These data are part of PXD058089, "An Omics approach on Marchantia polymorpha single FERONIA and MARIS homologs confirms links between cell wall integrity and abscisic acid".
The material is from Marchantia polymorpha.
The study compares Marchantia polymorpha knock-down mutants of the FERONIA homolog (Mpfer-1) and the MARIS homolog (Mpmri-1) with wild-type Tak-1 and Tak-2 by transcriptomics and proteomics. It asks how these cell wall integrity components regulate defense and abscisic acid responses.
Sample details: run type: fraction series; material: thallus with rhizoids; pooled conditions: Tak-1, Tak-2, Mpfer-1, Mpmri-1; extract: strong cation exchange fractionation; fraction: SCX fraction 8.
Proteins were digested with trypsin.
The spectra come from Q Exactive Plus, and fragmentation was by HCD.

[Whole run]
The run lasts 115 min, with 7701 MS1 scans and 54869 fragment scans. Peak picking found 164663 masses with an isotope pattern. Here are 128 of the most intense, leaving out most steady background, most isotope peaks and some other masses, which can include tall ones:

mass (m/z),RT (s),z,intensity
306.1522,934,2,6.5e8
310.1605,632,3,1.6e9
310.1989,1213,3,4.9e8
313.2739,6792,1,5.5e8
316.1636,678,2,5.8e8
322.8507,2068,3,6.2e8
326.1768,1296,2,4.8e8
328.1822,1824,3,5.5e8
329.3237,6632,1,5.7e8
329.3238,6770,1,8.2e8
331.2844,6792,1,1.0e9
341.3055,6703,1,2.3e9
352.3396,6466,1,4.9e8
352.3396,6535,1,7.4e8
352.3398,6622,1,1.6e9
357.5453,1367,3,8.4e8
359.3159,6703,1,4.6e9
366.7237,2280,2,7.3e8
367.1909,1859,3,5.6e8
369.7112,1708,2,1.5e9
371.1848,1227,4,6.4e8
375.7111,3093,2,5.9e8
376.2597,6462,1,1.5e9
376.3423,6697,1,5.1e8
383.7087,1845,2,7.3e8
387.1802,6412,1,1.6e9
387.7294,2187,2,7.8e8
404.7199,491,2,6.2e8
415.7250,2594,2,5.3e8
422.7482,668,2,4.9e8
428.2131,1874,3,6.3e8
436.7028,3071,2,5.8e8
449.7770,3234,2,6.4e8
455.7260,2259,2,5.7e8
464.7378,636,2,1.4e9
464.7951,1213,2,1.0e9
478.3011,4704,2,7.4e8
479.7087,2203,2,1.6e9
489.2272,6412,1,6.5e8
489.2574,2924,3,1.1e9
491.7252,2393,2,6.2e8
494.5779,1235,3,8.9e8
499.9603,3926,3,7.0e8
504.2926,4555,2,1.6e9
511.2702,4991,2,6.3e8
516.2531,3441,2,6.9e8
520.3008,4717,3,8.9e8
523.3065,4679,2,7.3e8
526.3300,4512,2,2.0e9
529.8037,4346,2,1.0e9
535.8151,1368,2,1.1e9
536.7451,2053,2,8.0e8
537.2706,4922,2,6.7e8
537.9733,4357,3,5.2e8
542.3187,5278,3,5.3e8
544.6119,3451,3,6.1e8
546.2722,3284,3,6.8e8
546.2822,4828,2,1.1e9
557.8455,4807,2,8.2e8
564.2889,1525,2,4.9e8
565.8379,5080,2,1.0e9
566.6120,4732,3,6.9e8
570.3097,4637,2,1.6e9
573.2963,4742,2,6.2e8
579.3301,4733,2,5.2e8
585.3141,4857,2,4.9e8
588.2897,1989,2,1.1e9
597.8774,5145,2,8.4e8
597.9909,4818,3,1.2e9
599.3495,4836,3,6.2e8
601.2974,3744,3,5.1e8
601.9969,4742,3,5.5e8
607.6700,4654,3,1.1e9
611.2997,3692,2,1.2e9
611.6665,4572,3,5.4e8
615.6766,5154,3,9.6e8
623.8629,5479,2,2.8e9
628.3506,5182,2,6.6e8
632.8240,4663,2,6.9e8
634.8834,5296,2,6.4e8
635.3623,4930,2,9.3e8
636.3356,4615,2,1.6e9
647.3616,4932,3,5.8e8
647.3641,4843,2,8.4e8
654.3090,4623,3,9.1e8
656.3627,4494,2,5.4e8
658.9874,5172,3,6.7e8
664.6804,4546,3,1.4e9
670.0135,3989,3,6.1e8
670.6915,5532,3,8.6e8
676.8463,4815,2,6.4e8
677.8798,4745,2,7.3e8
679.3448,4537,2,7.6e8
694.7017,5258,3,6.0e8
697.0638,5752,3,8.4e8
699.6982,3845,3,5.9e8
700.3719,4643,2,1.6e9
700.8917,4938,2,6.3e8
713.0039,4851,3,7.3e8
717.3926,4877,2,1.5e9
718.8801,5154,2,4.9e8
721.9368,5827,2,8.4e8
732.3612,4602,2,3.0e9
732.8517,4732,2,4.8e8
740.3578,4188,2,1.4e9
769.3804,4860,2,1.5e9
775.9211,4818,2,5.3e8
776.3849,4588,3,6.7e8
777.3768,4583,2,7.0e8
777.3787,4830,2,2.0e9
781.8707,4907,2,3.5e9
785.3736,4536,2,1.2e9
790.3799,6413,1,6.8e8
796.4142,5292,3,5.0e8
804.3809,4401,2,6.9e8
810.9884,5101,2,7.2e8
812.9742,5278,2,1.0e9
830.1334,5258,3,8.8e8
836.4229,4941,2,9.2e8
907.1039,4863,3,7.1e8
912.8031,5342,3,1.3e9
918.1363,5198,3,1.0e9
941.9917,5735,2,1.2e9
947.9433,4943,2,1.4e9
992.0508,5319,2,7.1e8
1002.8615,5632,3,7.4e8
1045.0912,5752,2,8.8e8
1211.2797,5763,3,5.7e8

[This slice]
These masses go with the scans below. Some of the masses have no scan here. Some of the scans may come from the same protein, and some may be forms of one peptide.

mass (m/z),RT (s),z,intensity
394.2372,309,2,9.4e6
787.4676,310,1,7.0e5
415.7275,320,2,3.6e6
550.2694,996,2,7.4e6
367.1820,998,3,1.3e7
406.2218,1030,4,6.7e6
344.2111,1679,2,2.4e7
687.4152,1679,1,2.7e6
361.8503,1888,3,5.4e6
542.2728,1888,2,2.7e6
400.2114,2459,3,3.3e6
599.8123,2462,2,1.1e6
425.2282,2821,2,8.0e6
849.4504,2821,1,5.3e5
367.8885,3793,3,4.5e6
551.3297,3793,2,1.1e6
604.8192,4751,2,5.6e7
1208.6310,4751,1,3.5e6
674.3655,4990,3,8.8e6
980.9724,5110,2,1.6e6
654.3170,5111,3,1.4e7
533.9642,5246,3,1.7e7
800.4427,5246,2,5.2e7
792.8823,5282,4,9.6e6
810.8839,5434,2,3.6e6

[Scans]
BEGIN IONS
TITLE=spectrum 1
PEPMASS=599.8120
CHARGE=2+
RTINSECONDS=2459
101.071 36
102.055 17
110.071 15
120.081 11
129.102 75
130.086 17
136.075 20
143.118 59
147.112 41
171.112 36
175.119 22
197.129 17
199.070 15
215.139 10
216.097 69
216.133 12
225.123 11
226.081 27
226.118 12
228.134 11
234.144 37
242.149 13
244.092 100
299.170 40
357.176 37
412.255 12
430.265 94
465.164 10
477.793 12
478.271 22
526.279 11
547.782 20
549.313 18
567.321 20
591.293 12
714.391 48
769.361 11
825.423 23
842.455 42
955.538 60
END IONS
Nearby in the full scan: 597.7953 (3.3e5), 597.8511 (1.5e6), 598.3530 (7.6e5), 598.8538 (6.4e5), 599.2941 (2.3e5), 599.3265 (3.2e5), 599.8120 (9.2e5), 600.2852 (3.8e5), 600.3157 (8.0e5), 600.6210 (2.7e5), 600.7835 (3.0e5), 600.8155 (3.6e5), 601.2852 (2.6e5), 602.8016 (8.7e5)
Peptide: NELQFHPVSK (very strong, 99%)
Source protein: RimM N-terminal domain-containing protein (AXG93_154s1740, A0A176VIJ4)
Explained peaks:
m/z 101.071: imm(Q)
m/z 102.055: imm(E)
m/z 110.071: imm(H)
m/z 120.081: imm(F)
m/z 129.102: y1-H2O
m/z 130.086: y1-NH3
m/z 147.112: y1
m/z 197.129: PV internal
m/z 216.097: a2
m/z 216.133: y2-H2O
m/z 226.081: b2-H2O
m/z 234.144: y2
m/z 242.149: LQ internal
m/z 244.092: b2
m/z 357.176: b3
m/z 412.255: y4-H2O
m/z 430.265: y4
m/z 478.271: y8²⁺
m/z 526.279: LQFH internal
m/z 549.313: y5-H2O
m/z 567.321: y5
m/z 714.391: y6
m/z 769.361: b6
m/z 825.423: y7-NH3
m/z 842.455: y7
m/z 955.538: y8

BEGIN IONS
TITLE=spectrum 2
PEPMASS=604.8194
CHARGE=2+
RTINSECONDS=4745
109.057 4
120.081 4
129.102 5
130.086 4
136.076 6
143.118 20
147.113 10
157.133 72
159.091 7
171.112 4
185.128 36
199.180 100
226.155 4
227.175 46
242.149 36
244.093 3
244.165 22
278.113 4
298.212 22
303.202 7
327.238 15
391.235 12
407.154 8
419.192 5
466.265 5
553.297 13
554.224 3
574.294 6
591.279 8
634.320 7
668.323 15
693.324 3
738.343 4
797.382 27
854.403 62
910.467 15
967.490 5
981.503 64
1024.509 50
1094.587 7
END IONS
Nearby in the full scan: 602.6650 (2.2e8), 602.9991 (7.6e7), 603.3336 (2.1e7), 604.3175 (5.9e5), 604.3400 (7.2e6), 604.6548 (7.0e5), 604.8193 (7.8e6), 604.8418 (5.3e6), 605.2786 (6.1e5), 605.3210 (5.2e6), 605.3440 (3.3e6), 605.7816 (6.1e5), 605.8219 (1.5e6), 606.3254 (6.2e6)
Peptide: ALGIWDSYGVK (very strong, 99%)
Source protein: T-complex protein 1 subunit gamma (Mp_7g14360, A0AAF6BZI4)
Explained peaks:
m/z 129.102: y1-H2O
m/z 130.086: y1-NH3
m/z 136.076: imm(Y)
m/z 143.118: LG-CO internal
m/z 147.113: y1
m/z 157.133: a2
m/z 159.091: imm(W)
m/z 171.112: LG internal
m/z 185.128: b2
m/z 242.149: b3
m/z 303.202: y3
m/z 419.192: y7-NH3²⁺
m/z 466.265: y4
m/z 553.297: y5
m/z 668.323: y6
m/z 854.403: y7
m/z 967.490: y8
m/z 1024.509: y9

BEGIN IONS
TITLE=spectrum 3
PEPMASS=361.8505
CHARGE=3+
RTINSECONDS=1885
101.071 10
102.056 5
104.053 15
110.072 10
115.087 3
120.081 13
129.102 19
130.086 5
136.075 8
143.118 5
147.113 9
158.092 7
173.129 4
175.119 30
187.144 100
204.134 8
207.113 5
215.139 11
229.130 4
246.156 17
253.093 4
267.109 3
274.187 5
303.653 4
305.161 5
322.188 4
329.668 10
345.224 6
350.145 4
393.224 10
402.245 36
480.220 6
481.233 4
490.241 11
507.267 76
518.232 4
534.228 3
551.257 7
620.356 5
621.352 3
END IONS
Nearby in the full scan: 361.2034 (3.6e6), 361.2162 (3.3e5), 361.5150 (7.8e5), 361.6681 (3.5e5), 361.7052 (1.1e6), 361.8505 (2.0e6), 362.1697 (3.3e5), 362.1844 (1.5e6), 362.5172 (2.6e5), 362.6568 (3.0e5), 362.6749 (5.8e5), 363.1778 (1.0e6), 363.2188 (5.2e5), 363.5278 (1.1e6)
Peptide: NLHDAMGVAR (very strong, 99%)
Source protein: T-complex protein 1 subunit gamma (Mp_7g14360, A0AAF6BZI4)
Explained peaks:
m/z 104.053: imm(M)
m/z 110.072: imm(H)
m/z 158.092: y1-NH3
m/z 175.119: y1
m/z 229.130: y2-NH3
m/z 246.156: y2
m/z 345.224: y3
m/z 402.245: y4
m/z 480.220: b4
m/z 534.228: b5-NH3
m/z 551.257: b5

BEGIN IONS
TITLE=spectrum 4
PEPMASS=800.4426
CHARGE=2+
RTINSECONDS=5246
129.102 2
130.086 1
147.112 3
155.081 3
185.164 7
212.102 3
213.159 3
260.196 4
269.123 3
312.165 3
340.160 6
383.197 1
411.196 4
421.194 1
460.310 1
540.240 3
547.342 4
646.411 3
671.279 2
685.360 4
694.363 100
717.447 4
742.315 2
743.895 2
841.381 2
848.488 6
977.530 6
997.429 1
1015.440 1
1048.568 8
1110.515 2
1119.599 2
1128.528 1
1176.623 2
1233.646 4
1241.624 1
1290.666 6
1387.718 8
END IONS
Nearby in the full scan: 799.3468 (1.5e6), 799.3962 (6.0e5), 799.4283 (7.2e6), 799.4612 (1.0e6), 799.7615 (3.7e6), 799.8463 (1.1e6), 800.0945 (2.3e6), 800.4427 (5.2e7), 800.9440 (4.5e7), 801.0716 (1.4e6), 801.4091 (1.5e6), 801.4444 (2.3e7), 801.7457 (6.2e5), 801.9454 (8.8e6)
Peptide: LVPGGGAAEMAVSSILK (very strong, 99%)
Source protein: T-complex protein 1 subunit gamma (Mp_7g14360, A0AAF6BZI4)
Explained peaks:
m/z 129.102: y1-H2O
m/z 130.086: y1-NH3
m/z 147.112: y1
m/z 155.081: PG internal
m/z 185.164: a2
m/z 212.102: PGG internal
m/z 213.159: b2
m/z 260.196: y2
m/z 269.123: PGGG internal
m/z 340.160: PGGGA internal
m/z 411.196: PGGGAA internal
m/z 460.310: y4
m/z 547.342: y5
m/z 646.411: y6
m/z 685.360: y15-H2O²⁺
m/z 694.363: y15²⁺
m/z 717.447: y7
m/z 743.895: y16²⁺
m/z 848.488: y8
m/z 977.530: y9
m/z 1048.568: y10
m/z 1119.599: y11
m/z 1176.623: y12
m/z 1233.646: y13
m/z 1290.666: y14
m/z 1387.718: y15

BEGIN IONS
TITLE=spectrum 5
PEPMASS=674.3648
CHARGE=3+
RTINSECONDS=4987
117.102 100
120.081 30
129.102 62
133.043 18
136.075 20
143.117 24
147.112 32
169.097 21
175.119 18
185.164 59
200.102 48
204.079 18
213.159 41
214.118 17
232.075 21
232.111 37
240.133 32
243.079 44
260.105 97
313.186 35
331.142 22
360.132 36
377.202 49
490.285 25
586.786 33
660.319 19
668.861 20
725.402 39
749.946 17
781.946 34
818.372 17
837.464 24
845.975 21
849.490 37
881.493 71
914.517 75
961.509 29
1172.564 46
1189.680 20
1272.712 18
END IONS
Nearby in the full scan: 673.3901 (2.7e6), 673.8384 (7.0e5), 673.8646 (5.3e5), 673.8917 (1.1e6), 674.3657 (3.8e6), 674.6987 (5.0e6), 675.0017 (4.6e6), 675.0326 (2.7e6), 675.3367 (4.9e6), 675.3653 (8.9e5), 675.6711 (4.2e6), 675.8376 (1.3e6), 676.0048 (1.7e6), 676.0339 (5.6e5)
Peptide: VC(cam)AQIIM(ox)FKPDLVITEK (very strong, 99%)
Source protein: T-complex protein 1 subunit gamma (Mp_7g14360, A0AAF6BZI4)
Explained peaks:
m/z 120.081: imm(F)
m/z 129.102: y1-H2O
m/z 133.043: imm(C(cam))
m/z 147.112: y1
m/z 185.164: LV-CO internal
m/z 200.102: AQ internal
m/z 204.079: C(cam)A-CO internal
m/z 213.159: LV internal
m/z 232.075: C(cam)A internal
m/z 232.111: a2
m/z 260.105: b2
m/z 313.186: AQI internal
m/z 331.142: b3
m/z 360.132: C(cam)AQ internal
m/z 377.202: y3
m/z 490.285: y4
m/z 660.319: b11²⁺
m/z 668.861: y11²⁺
m/z 725.402: y12²⁺
m/z 749.946: y13-CH4SO²⁺
m/z 781.946: y13²⁺
m/z 837.464: y14-NH3²⁺
m/z 845.975: y14²⁺
m/z 849.490: y15-CH4SO²⁺
m/z 881.493: y15²⁺
m/z 914.517: y8
m/z 961.509: y16²⁺
m/z 1189.680: y10
m/z 1272.712: y11-CH4SO

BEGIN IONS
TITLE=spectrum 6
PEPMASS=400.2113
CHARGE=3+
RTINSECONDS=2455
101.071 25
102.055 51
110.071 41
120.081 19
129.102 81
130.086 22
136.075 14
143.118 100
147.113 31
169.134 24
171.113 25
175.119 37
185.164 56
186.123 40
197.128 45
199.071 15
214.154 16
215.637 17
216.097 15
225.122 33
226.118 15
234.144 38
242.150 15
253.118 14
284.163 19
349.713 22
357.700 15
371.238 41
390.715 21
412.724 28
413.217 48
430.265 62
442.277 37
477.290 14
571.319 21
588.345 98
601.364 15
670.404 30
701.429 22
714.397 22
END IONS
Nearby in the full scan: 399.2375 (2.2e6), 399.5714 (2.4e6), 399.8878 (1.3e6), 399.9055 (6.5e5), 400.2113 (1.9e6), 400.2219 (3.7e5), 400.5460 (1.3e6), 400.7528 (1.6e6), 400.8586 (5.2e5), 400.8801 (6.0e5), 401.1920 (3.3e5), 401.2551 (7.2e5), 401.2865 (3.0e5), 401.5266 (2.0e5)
The same neutral mass as scan 1, at another charge and at about the same time. The peaks in common include scan 1's y1, y2, y4 and y6.
Peptide: NELQFHPVSK (very strong, 99%)
Source protein: RimM N-terminal domain-containing protein (AXG93_154s1740, A0A176VIJ4)
Explained peaks:
m/z 101.071: imm(Q)
m/z 102.055: imm(E)
m/z 110.071: imm(H)
m/z 120.081: imm(F)
m/z 129.102: y1-H2O
m/z 130.086: y1-NH3
m/z 147.113: y1
m/z 215.637: y4²⁺
m/z 216.097: a2
m/z 234.144: y2
m/z 284.163: y5²⁺
m/z 357.700: y6²⁺
m/z 412.724: y7-H2O²⁺
m/z 413.217: y7-NH3²⁺
m/z 430.265: y4
m/z 714.397: y6

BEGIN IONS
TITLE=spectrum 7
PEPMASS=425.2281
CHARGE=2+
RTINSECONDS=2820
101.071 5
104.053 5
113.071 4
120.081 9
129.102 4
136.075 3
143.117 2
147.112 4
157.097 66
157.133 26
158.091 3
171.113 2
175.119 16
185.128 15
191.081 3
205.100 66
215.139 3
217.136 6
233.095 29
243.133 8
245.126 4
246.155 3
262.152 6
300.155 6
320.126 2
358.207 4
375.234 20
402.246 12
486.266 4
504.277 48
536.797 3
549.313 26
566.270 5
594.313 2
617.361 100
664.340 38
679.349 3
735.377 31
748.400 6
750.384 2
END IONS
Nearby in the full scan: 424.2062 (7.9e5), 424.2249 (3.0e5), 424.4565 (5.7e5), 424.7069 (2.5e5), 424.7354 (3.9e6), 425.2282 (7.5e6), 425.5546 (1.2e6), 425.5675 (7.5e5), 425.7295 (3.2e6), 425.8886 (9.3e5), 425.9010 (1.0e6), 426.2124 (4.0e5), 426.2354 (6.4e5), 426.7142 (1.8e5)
Peptide: TMIELSR (very strong, 98%)
Source protein: T-complex protein 1 subunit gamma (Mp_7g14360, A0AAF6BZI4)
Explained peaks:
m/z 104.053: imm(M)
m/z 158.091: y1-NH3
m/z 175.119: y1
m/z 205.100: a2
m/z 215.139: IE-CO internal
m/z 233.095: b2
m/z 243.133: IE internal
m/z 245.126: y2-NH3
m/z 262.152: y2
m/z 358.207: y3-NH3
m/z 375.234: y3
m/z 486.266: y4-H2O
m/z 504.277: y4
m/z 617.361: y5
m/z 748.400: y6

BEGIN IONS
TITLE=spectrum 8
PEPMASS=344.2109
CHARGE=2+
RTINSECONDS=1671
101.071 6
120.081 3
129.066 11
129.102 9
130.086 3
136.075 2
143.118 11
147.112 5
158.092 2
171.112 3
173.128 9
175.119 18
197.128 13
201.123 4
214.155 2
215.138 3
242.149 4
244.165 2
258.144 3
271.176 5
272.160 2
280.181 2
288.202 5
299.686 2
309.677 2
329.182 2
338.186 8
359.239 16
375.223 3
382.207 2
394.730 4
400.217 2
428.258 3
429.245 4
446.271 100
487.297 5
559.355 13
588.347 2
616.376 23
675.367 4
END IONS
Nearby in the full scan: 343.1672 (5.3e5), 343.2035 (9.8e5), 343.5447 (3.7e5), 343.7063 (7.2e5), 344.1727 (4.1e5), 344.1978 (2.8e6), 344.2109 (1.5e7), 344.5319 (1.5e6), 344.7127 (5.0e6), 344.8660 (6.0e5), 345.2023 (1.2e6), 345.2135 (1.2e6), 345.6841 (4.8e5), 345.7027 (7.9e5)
Peptide: AGISAIR (very strong, 99%)
Source protein: T-complex protein 1 subunit gamma (Mp_7g14360, A0AAF6BZI4)
Explained peaks:
m/z 101.071: a2
m/z 129.066: b2
m/z 143.118: GI-CO internal
m/z 158.092: y1-NH3
m/z 171.112: GI internal
m/z 173.128: IS-CO internal
m/z 175.119: y1
m/z 201.123: IS internal
m/z 214.155: a3
m/z 242.149: b3
m/z 258.144: GIS internal
m/z 271.176: y2-NH3
m/z 272.160: ISA internal
m/z 280.181: y5²⁺
m/z 288.202: y2
m/z 299.686: y6-H2O²⁺
m/z 329.182: b4
m/z 359.239: y3
m/z 382.207: b5-H2O
m/z 400.217: b5
m/z 428.258: y4-H2O
m/z 429.245: y4-NH3
m/z 446.271: y4
m/z 559.355: y5
m/z 616.376: y6

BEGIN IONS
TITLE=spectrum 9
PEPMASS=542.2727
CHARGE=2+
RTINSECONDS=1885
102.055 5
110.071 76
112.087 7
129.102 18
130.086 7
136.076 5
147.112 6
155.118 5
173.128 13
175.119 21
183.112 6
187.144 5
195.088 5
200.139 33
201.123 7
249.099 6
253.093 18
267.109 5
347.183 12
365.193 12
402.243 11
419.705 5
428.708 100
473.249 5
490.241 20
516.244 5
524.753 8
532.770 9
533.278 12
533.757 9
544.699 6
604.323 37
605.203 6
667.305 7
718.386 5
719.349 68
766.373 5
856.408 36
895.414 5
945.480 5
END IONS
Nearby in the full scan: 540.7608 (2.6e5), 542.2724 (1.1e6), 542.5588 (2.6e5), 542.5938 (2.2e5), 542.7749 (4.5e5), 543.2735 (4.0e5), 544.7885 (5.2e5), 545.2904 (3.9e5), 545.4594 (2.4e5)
Peptide: NLHDAMGVAR (very strong, 99%)
Source protein: T-complex protein 1 subunit gamma (Mp_7g14360, A0AAF6BZI4)
Explained peaks:
m/z 110.071: imm(H)
m/z 112.087: imm(R-NH3)
m/z 175.119: y1
m/z 200.139: a2
m/z 253.093: HD internal
m/z 347.183: b3-H2O
m/z 365.193: b3
m/z 402.243: y4
m/z 428.708: y8²⁺
m/z 533.757: precursor-NH3²⁺
m/z 604.323: y6
m/z 719.349: y7
m/z 856.408: y8

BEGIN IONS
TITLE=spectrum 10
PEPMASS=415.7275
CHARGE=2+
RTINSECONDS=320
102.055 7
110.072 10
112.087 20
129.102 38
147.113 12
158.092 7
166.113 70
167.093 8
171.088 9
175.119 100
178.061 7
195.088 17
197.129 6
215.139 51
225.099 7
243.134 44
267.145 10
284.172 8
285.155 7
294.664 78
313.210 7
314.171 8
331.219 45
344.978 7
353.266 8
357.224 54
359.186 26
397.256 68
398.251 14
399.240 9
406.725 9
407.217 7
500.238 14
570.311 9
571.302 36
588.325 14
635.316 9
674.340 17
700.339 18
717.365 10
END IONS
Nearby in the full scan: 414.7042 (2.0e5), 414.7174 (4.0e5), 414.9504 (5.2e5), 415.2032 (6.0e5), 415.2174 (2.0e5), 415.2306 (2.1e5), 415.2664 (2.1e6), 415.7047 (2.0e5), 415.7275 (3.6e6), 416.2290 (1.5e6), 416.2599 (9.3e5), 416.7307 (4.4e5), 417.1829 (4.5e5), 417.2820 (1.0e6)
Peptide: IEAADRR (very strong, 99%)
Source protein: peptidylprolyl isomerase (Mp_7g09270, A0AAF6BXQ2)
Explained peaks:
m/z 102.055: imm(E)
m/z 112.087: imm(R-NH3)
m/z 158.092: y1-NH3
m/z 175.119: y1
m/z 215.139: a2
m/z 243.134: b2
m/z 294.664: y5²⁺
m/z 313.210: y2-H2O
m/z 314.171: b3
m/z 331.219: y2
m/z 359.186: y6²⁺
m/z 406.725: precursor-H2O²⁺
m/z 407.217: precursor-NH3²⁺
m/z 500.238: b5
m/z 570.311: y5-H2O
m/z 588.325: y5
m/z 700.339: y6-NH3
m/z 717.365: y6

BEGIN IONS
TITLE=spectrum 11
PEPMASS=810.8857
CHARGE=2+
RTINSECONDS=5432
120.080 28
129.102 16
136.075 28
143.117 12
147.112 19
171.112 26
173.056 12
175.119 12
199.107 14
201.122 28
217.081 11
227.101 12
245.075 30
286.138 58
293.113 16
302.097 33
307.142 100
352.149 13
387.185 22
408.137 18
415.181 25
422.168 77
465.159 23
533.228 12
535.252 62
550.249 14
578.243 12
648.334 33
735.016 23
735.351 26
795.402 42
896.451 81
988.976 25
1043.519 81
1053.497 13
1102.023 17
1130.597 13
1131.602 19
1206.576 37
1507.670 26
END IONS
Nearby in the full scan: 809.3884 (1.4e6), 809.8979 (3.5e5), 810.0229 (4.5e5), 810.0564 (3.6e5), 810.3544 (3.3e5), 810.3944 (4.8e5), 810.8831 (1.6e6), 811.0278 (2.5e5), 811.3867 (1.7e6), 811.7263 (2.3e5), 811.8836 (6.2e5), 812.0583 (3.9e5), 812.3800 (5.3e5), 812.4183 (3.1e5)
Peptide: IGDEYFTFIIDC(cam)K (very strong, 99%)
Source protein: T-complex protein 1 subunit gamma (Mp_7g14360, A0AAF6BZI4)
Explained peaks:
m/z 120.080: imm(F)
m/z 129.102: y1-H2O
m/z 136.075: imm(Y)
m/z 143.117: a2
m/z 147.112: y1
m/z 171.112: b2
m/z 173.056: GD internal
m/z 217.081: DE-CO internal
m/z 245.075: DE internal
m/z 286.138: b3
m/z 293.113: EY internal
m/z 302.097: GDE internal
m/z 307.142: y2
m/z 387.185: a4
m/z 408.137: DEY internal
m/z 415.181: b4
m/z 422.168: y3
m/z 465.159: GDEY internal
m/z 535.252: y4
m/z 550.249: a5
m/z 578.243: b5
m/z 648.334: y5
m/z 795.402: y6
m/z 896.451: y7
m/z 1043.519: y8
m/z 1206.576: y9
m/z 1507.670: y12

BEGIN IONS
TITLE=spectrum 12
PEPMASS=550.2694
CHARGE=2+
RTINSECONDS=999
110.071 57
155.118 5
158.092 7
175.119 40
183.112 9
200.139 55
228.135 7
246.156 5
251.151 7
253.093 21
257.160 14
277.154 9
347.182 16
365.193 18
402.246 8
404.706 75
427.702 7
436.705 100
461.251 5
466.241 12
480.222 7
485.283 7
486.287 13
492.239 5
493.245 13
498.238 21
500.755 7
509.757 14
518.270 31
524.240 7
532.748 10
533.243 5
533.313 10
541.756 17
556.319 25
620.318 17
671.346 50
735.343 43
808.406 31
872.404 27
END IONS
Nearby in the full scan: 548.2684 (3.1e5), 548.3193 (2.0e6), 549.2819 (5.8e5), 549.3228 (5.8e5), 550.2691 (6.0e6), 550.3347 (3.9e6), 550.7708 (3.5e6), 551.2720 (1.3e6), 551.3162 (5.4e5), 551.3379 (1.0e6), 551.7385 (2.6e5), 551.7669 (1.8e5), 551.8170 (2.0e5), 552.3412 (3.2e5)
Relative to scan 9, the neutral mass is about 15.99 Da heavier. The peaks in common include scan 9's b3, y1 and y4. Moved by the same mass, divided by the ion's charge: that scan's y6 to 620.318, y7 to 735.343, y8 to 872.404, y8²⁺ to 436.705.
Peptide: NLHDAM(ox)GVAR (very strong, 99%)
Source protein: T-complex protein 1 subunit gamma (Mp_7g14360, A0AAF6BZI4)
Explained peaks:
m/z 110.071: imm(H)
m/z 158.092: y1-NH3
m/z 175.119: y1
m/z 200.139: a2
m/z 228.135: b2
m/z 246.156: y2
m/z 251.151: LH internal
m/z 253.093: HD internal
m/z 347.182: b3-H2O
m/z 365.193: b3
m/z 402.246: y4
m/z 404.706: y8-CH4SO²⁺
m/z 436.705: y8²⁺
m/z 461.251: y9-CH4SO²⁺
m/z 480.222: b4
m/z 485.283: y5-CH4SO
m/z 493.245: y9²⁺
m/z 518.270: precursor-CH4SO²⁺
m/z 533.243: b5-H2O
m/z 541.756: precursor-NH3²⁺
m/z 556.319: y6-CH4SO
m/z 620.318: y6
m/z 671.346: y7-CH4SO
m/z 735.343: y7
m/z 808.406: y8-CH4SO
m/z 872.404: y8

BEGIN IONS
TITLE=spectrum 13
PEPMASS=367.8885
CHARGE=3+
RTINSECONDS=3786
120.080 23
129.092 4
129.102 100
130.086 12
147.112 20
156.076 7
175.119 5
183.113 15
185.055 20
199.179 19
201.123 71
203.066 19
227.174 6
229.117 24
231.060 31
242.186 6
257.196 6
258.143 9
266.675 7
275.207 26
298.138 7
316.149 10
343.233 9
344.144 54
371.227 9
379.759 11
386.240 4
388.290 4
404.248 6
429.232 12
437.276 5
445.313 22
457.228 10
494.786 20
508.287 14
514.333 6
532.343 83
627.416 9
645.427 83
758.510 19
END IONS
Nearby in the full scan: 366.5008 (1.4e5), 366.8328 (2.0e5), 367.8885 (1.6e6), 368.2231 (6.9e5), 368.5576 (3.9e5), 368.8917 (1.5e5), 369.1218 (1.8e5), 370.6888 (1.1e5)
Peptide: IDDILSGLKK (very strong, 99%)
Source protein: T-complex protein 1 subunit gamma (Mp_7g14360, A0AAF6BZI4)
Explained peaks:
m/z 129.102: y1-H2O
m/z 130.086: y1-NH3
m/z 147.112: y1
m/z 199.179: IL-CO internal
m/z 201.123: a2
m/z 203.066: DD-CO internal
m/z 227.174: IL internal
m/z 229.117: b2
m/z 231.060: DD internal
m/z 242.186: LK internal
m/z 257.196: y2-H2O
m/z 258.143: LSG internal
m/z 266.675: y5²⁺
m/z 275.207: y2
m/z 316.149: a3
m/z 344.144: b3
m/z 371.227: ILSG internal
m/z 379.759: y7²⁺
m/z 386.240: SGLK internal
m/z 388.290: y3
m/z 429.232: a4
m/z 437.276: y8²⁺
m/z 445.313: y4
m/z 457.228: b4
m/z 494.786: y9²⁺
m/z 514.333: y5-H2O
m/z 532.343: y5
m/z 627.416: y6-H2O
m/z 645.427: y6
m/z 758.510: y7

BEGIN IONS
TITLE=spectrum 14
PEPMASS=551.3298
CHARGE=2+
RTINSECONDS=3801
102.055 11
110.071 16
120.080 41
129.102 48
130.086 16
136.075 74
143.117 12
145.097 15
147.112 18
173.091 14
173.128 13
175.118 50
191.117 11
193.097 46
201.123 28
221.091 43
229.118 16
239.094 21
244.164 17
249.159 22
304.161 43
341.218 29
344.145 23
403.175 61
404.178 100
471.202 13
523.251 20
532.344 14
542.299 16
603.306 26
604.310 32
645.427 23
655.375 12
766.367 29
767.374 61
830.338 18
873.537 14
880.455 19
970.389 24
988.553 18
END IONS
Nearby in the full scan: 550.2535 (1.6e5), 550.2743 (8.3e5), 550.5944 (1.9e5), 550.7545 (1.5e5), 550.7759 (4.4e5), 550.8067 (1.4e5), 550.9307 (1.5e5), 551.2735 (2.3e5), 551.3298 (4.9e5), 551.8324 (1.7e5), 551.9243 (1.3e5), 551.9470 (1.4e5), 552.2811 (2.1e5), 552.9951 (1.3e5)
The same neutral mass as scan 13, in a different charge state and at about the same time. Shared peaks include scan 13's b2, b3, y1, y5 and y6.
Peptide: IDDILSGLKK (strong, 90%)
Source protein: T-complex protein 1 subunit gamma (Mp_7g14360, A0AAF6BZI4)
Explained peaks:
m/z 129.102: y1-H2O
m/z 130.086: y1-NH3
m/z 147.112: y1
m/z 201.123: a2
m/z 229.118: b2
m/z 344.145: b3
m/z 532.344: y5
m/z 645.427: y6
m/z 873.537: y8

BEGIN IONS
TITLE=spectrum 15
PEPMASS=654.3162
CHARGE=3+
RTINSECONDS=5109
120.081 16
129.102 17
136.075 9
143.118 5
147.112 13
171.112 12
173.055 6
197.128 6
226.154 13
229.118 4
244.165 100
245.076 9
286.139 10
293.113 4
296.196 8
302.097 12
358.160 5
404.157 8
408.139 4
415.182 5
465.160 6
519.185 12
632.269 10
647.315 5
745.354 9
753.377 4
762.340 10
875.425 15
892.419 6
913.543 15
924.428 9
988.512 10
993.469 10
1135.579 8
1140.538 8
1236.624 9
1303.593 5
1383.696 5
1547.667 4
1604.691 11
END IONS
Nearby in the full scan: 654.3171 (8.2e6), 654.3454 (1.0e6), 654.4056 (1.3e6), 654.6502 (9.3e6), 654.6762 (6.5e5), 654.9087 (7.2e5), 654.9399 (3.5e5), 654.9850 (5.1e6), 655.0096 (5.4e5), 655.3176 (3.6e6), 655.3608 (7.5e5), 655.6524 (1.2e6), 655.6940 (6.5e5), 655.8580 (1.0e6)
Compared with scan 11, this peptide measures about 340.17 Da heavier. Recurring here: scan 11's b2, b3, b4 and y1. Shifted by that mass: scan 11's y2 to 647.315 (y5 here), y3 to 762.340 (y6 here), y4 to 875.425 (y7 here), y5 to 988.512 (y8 here), y6 to 1135.579 (y9 here).
Peptide: IGDEYFTFIIDC(cam)KDPK (very strong, 99%)
Source protein: T-complex protein 1 subunit gamma (Mp_7g14360, A0AAF6BZI4)
Explained peaks:
m/z 120.081: imm(F)
m/z 129.102: y1-H2O
m/z 136.075: imm(Y)
m/z 143.118: a2
m/z 147.112: y1
m/z 171.112: b2
m/z 173.055: GD internal
m/z 226.154: y2-H2O
m/z 229.118: ID internal
m/z 244.165: y2
m/z 245.076: DE internal
m/z 286.139: b3
m/z 293.113: EY internal
m/z 302.097: GDE internal
m/z 404.157: DC(cam)K internal
m/z 408.139: DEY internal
m/z 415.182: b4
m/z 465.160: GDEY internal
m/z 519.185: DC(cam)KD internal
m/z 647.315: y5
m/z 762.340: y6
m/z 875.425: y7
m/z 924.428: y15²⁺
m/z 988.512: y8
m/z 1135.579: y9
m/z 1236.624: y10
m/z 1383.696: y11

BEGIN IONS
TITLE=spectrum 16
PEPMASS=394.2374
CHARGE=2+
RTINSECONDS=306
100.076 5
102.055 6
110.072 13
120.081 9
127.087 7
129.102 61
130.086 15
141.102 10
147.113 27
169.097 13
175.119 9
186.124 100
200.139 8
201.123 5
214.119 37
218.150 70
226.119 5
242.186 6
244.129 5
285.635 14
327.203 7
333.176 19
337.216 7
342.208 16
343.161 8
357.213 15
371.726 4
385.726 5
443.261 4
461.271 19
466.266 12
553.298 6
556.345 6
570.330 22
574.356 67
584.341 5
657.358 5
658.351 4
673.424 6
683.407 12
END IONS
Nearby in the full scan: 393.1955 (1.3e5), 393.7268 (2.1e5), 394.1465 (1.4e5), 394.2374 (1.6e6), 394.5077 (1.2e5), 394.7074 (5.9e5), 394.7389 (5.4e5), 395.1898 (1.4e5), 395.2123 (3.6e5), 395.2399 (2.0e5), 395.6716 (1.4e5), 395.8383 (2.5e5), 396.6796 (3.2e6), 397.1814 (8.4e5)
Peptide: NVIKDAK (very strong, 99%)
Source protein: T-complex protein 1 subunit gamma (Mp_7g14360, A0AAF6BZI4)
Explained peaks:
m/z 129.102: y1-H2O
m/z 130.086: y1-NH3
m/z 147.113: y1
m/z 186.124: a2
m/z 200.139: y2-H2O
m/z 201.123: y2-NH3
m/z 214.119: b2
m/z 218.150: y2
m/z 242.186: IK internal
m/z 244.129: KD internal
m/z 327.203: b3
m/z 333.176: y3
m/z 337.216: y6²⁺
m/z 357.213: IKD internal
m/z 385.726: precursor-NH3²⁺
m/z 443.261: y4-H2O
m/z 461.271: y4
m/z 553.298: b5-NH3
m/z 556.345: y5-H2O
m/z 570.330: b5
m/z 574.356: y5
m/z 673.424: y6

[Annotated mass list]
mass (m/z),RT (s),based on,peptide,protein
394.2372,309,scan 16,NVIKDAK,T-complex protein 1 subunit gamma (A0AAF6BZI4)
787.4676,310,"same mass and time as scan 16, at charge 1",NVIKDAK,T-complex protein 1 subunit gamma (A0AAF6BZI4)
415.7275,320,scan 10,IEAADRR,peptidylprolyl isomerase (A0AAF6BXQ2)
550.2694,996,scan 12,NLHDAM(ox)GVAR,T-complex protein 1 subunit gamma (A0AAF6BZI4)
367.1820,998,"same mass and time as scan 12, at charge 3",NLHDAM(ox)GVAR,T-complex protein 1 subunit gamma (A0AAF6BZI4)
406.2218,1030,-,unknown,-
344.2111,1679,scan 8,AGISAIR,T-complex protein 1 subunit gamma (A0AAF6BZI4)
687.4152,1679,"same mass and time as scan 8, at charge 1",AGISAIR,T-complex protein 1 subunit gamma (A0AAF6BZI4)
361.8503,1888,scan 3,NLHDAMGVAR,T-complex protein 1 subunit gamma (A0AAF6BZI4)
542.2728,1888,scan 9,NLHDAMGVAR,T-complex protein 1 subunit gamma (A0AAF6BZI4)
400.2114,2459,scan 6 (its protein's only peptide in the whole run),NELQFHPVSK,RimM N-terminal domain-containing protein (A0A176VIJ4) (rests on one peptide)
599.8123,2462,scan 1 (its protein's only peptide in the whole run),NELQFHPVSK,RimM N-terminal domain-containing protein (A0A176VIJ4) (rests on one peptide)
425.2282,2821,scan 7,TMIELSR,T-complex protein 1 subunit gamma (A0AAF6BZI4)
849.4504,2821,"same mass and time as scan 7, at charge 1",TMIELSR,T-complex protein 1 subunit gamma (A0AAF6BZI4)
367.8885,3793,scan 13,IDDILSGLKK,T-complex protein 1 subunit gamma (A0AAF6BZI4)
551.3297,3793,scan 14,IDDILSGLKK,T-complex protein 1 subunit gamma (A0AAF6BZI4)
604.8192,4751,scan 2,ALGIWDSYGVK,T-complex protein 1 subunit gamma (A0AAF6BZI4)
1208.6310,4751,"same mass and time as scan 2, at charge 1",ALGIWDSYGVK,T-complex protein 1 subunit gamma (A0AAF6BZI4)
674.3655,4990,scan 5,VC(cam)AQIIM(ox)FKPDLVITEK,T-complex protein 1 subunit gamma (A0AAF6BZI4)
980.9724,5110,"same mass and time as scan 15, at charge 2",IGDEYFTFIIDC(cam)KDPK,T-complex protein 1 subunit gamma (A0AAF6BZI4)
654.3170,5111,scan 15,IGDEYFTFIIDC(cam)KDPK,T-complex protein 1 subunit gamma (A0AAF6BZI4)
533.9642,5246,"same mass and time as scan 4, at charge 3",LVPGGGAAEMAVSSILK,T-complex protein 1 subunit gamma (A0AAF6BZI4)
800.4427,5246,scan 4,LVPGGGAAEMAVSSILK,T-complex protein 1 subunit gamma (A0AAF6BZI4)
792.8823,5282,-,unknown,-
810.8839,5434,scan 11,IGDEYFTFIIDC(cam)K,T-complex protein 1 subunit gamma (A0AAF6BZI4)

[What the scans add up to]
- Scans 2, 3, 4, 5, 7, 8, 9, 11, 12, 13, 14, 15 and 16: 10 peptides of T-complex protein 1 subunit gamma (Mp_7g14360, A0AAF6BZI4). These scans cover residues 77-83, 278-294, 307-313, 355-370, 390-423, 492-502 and 519-528 of its 556 residues.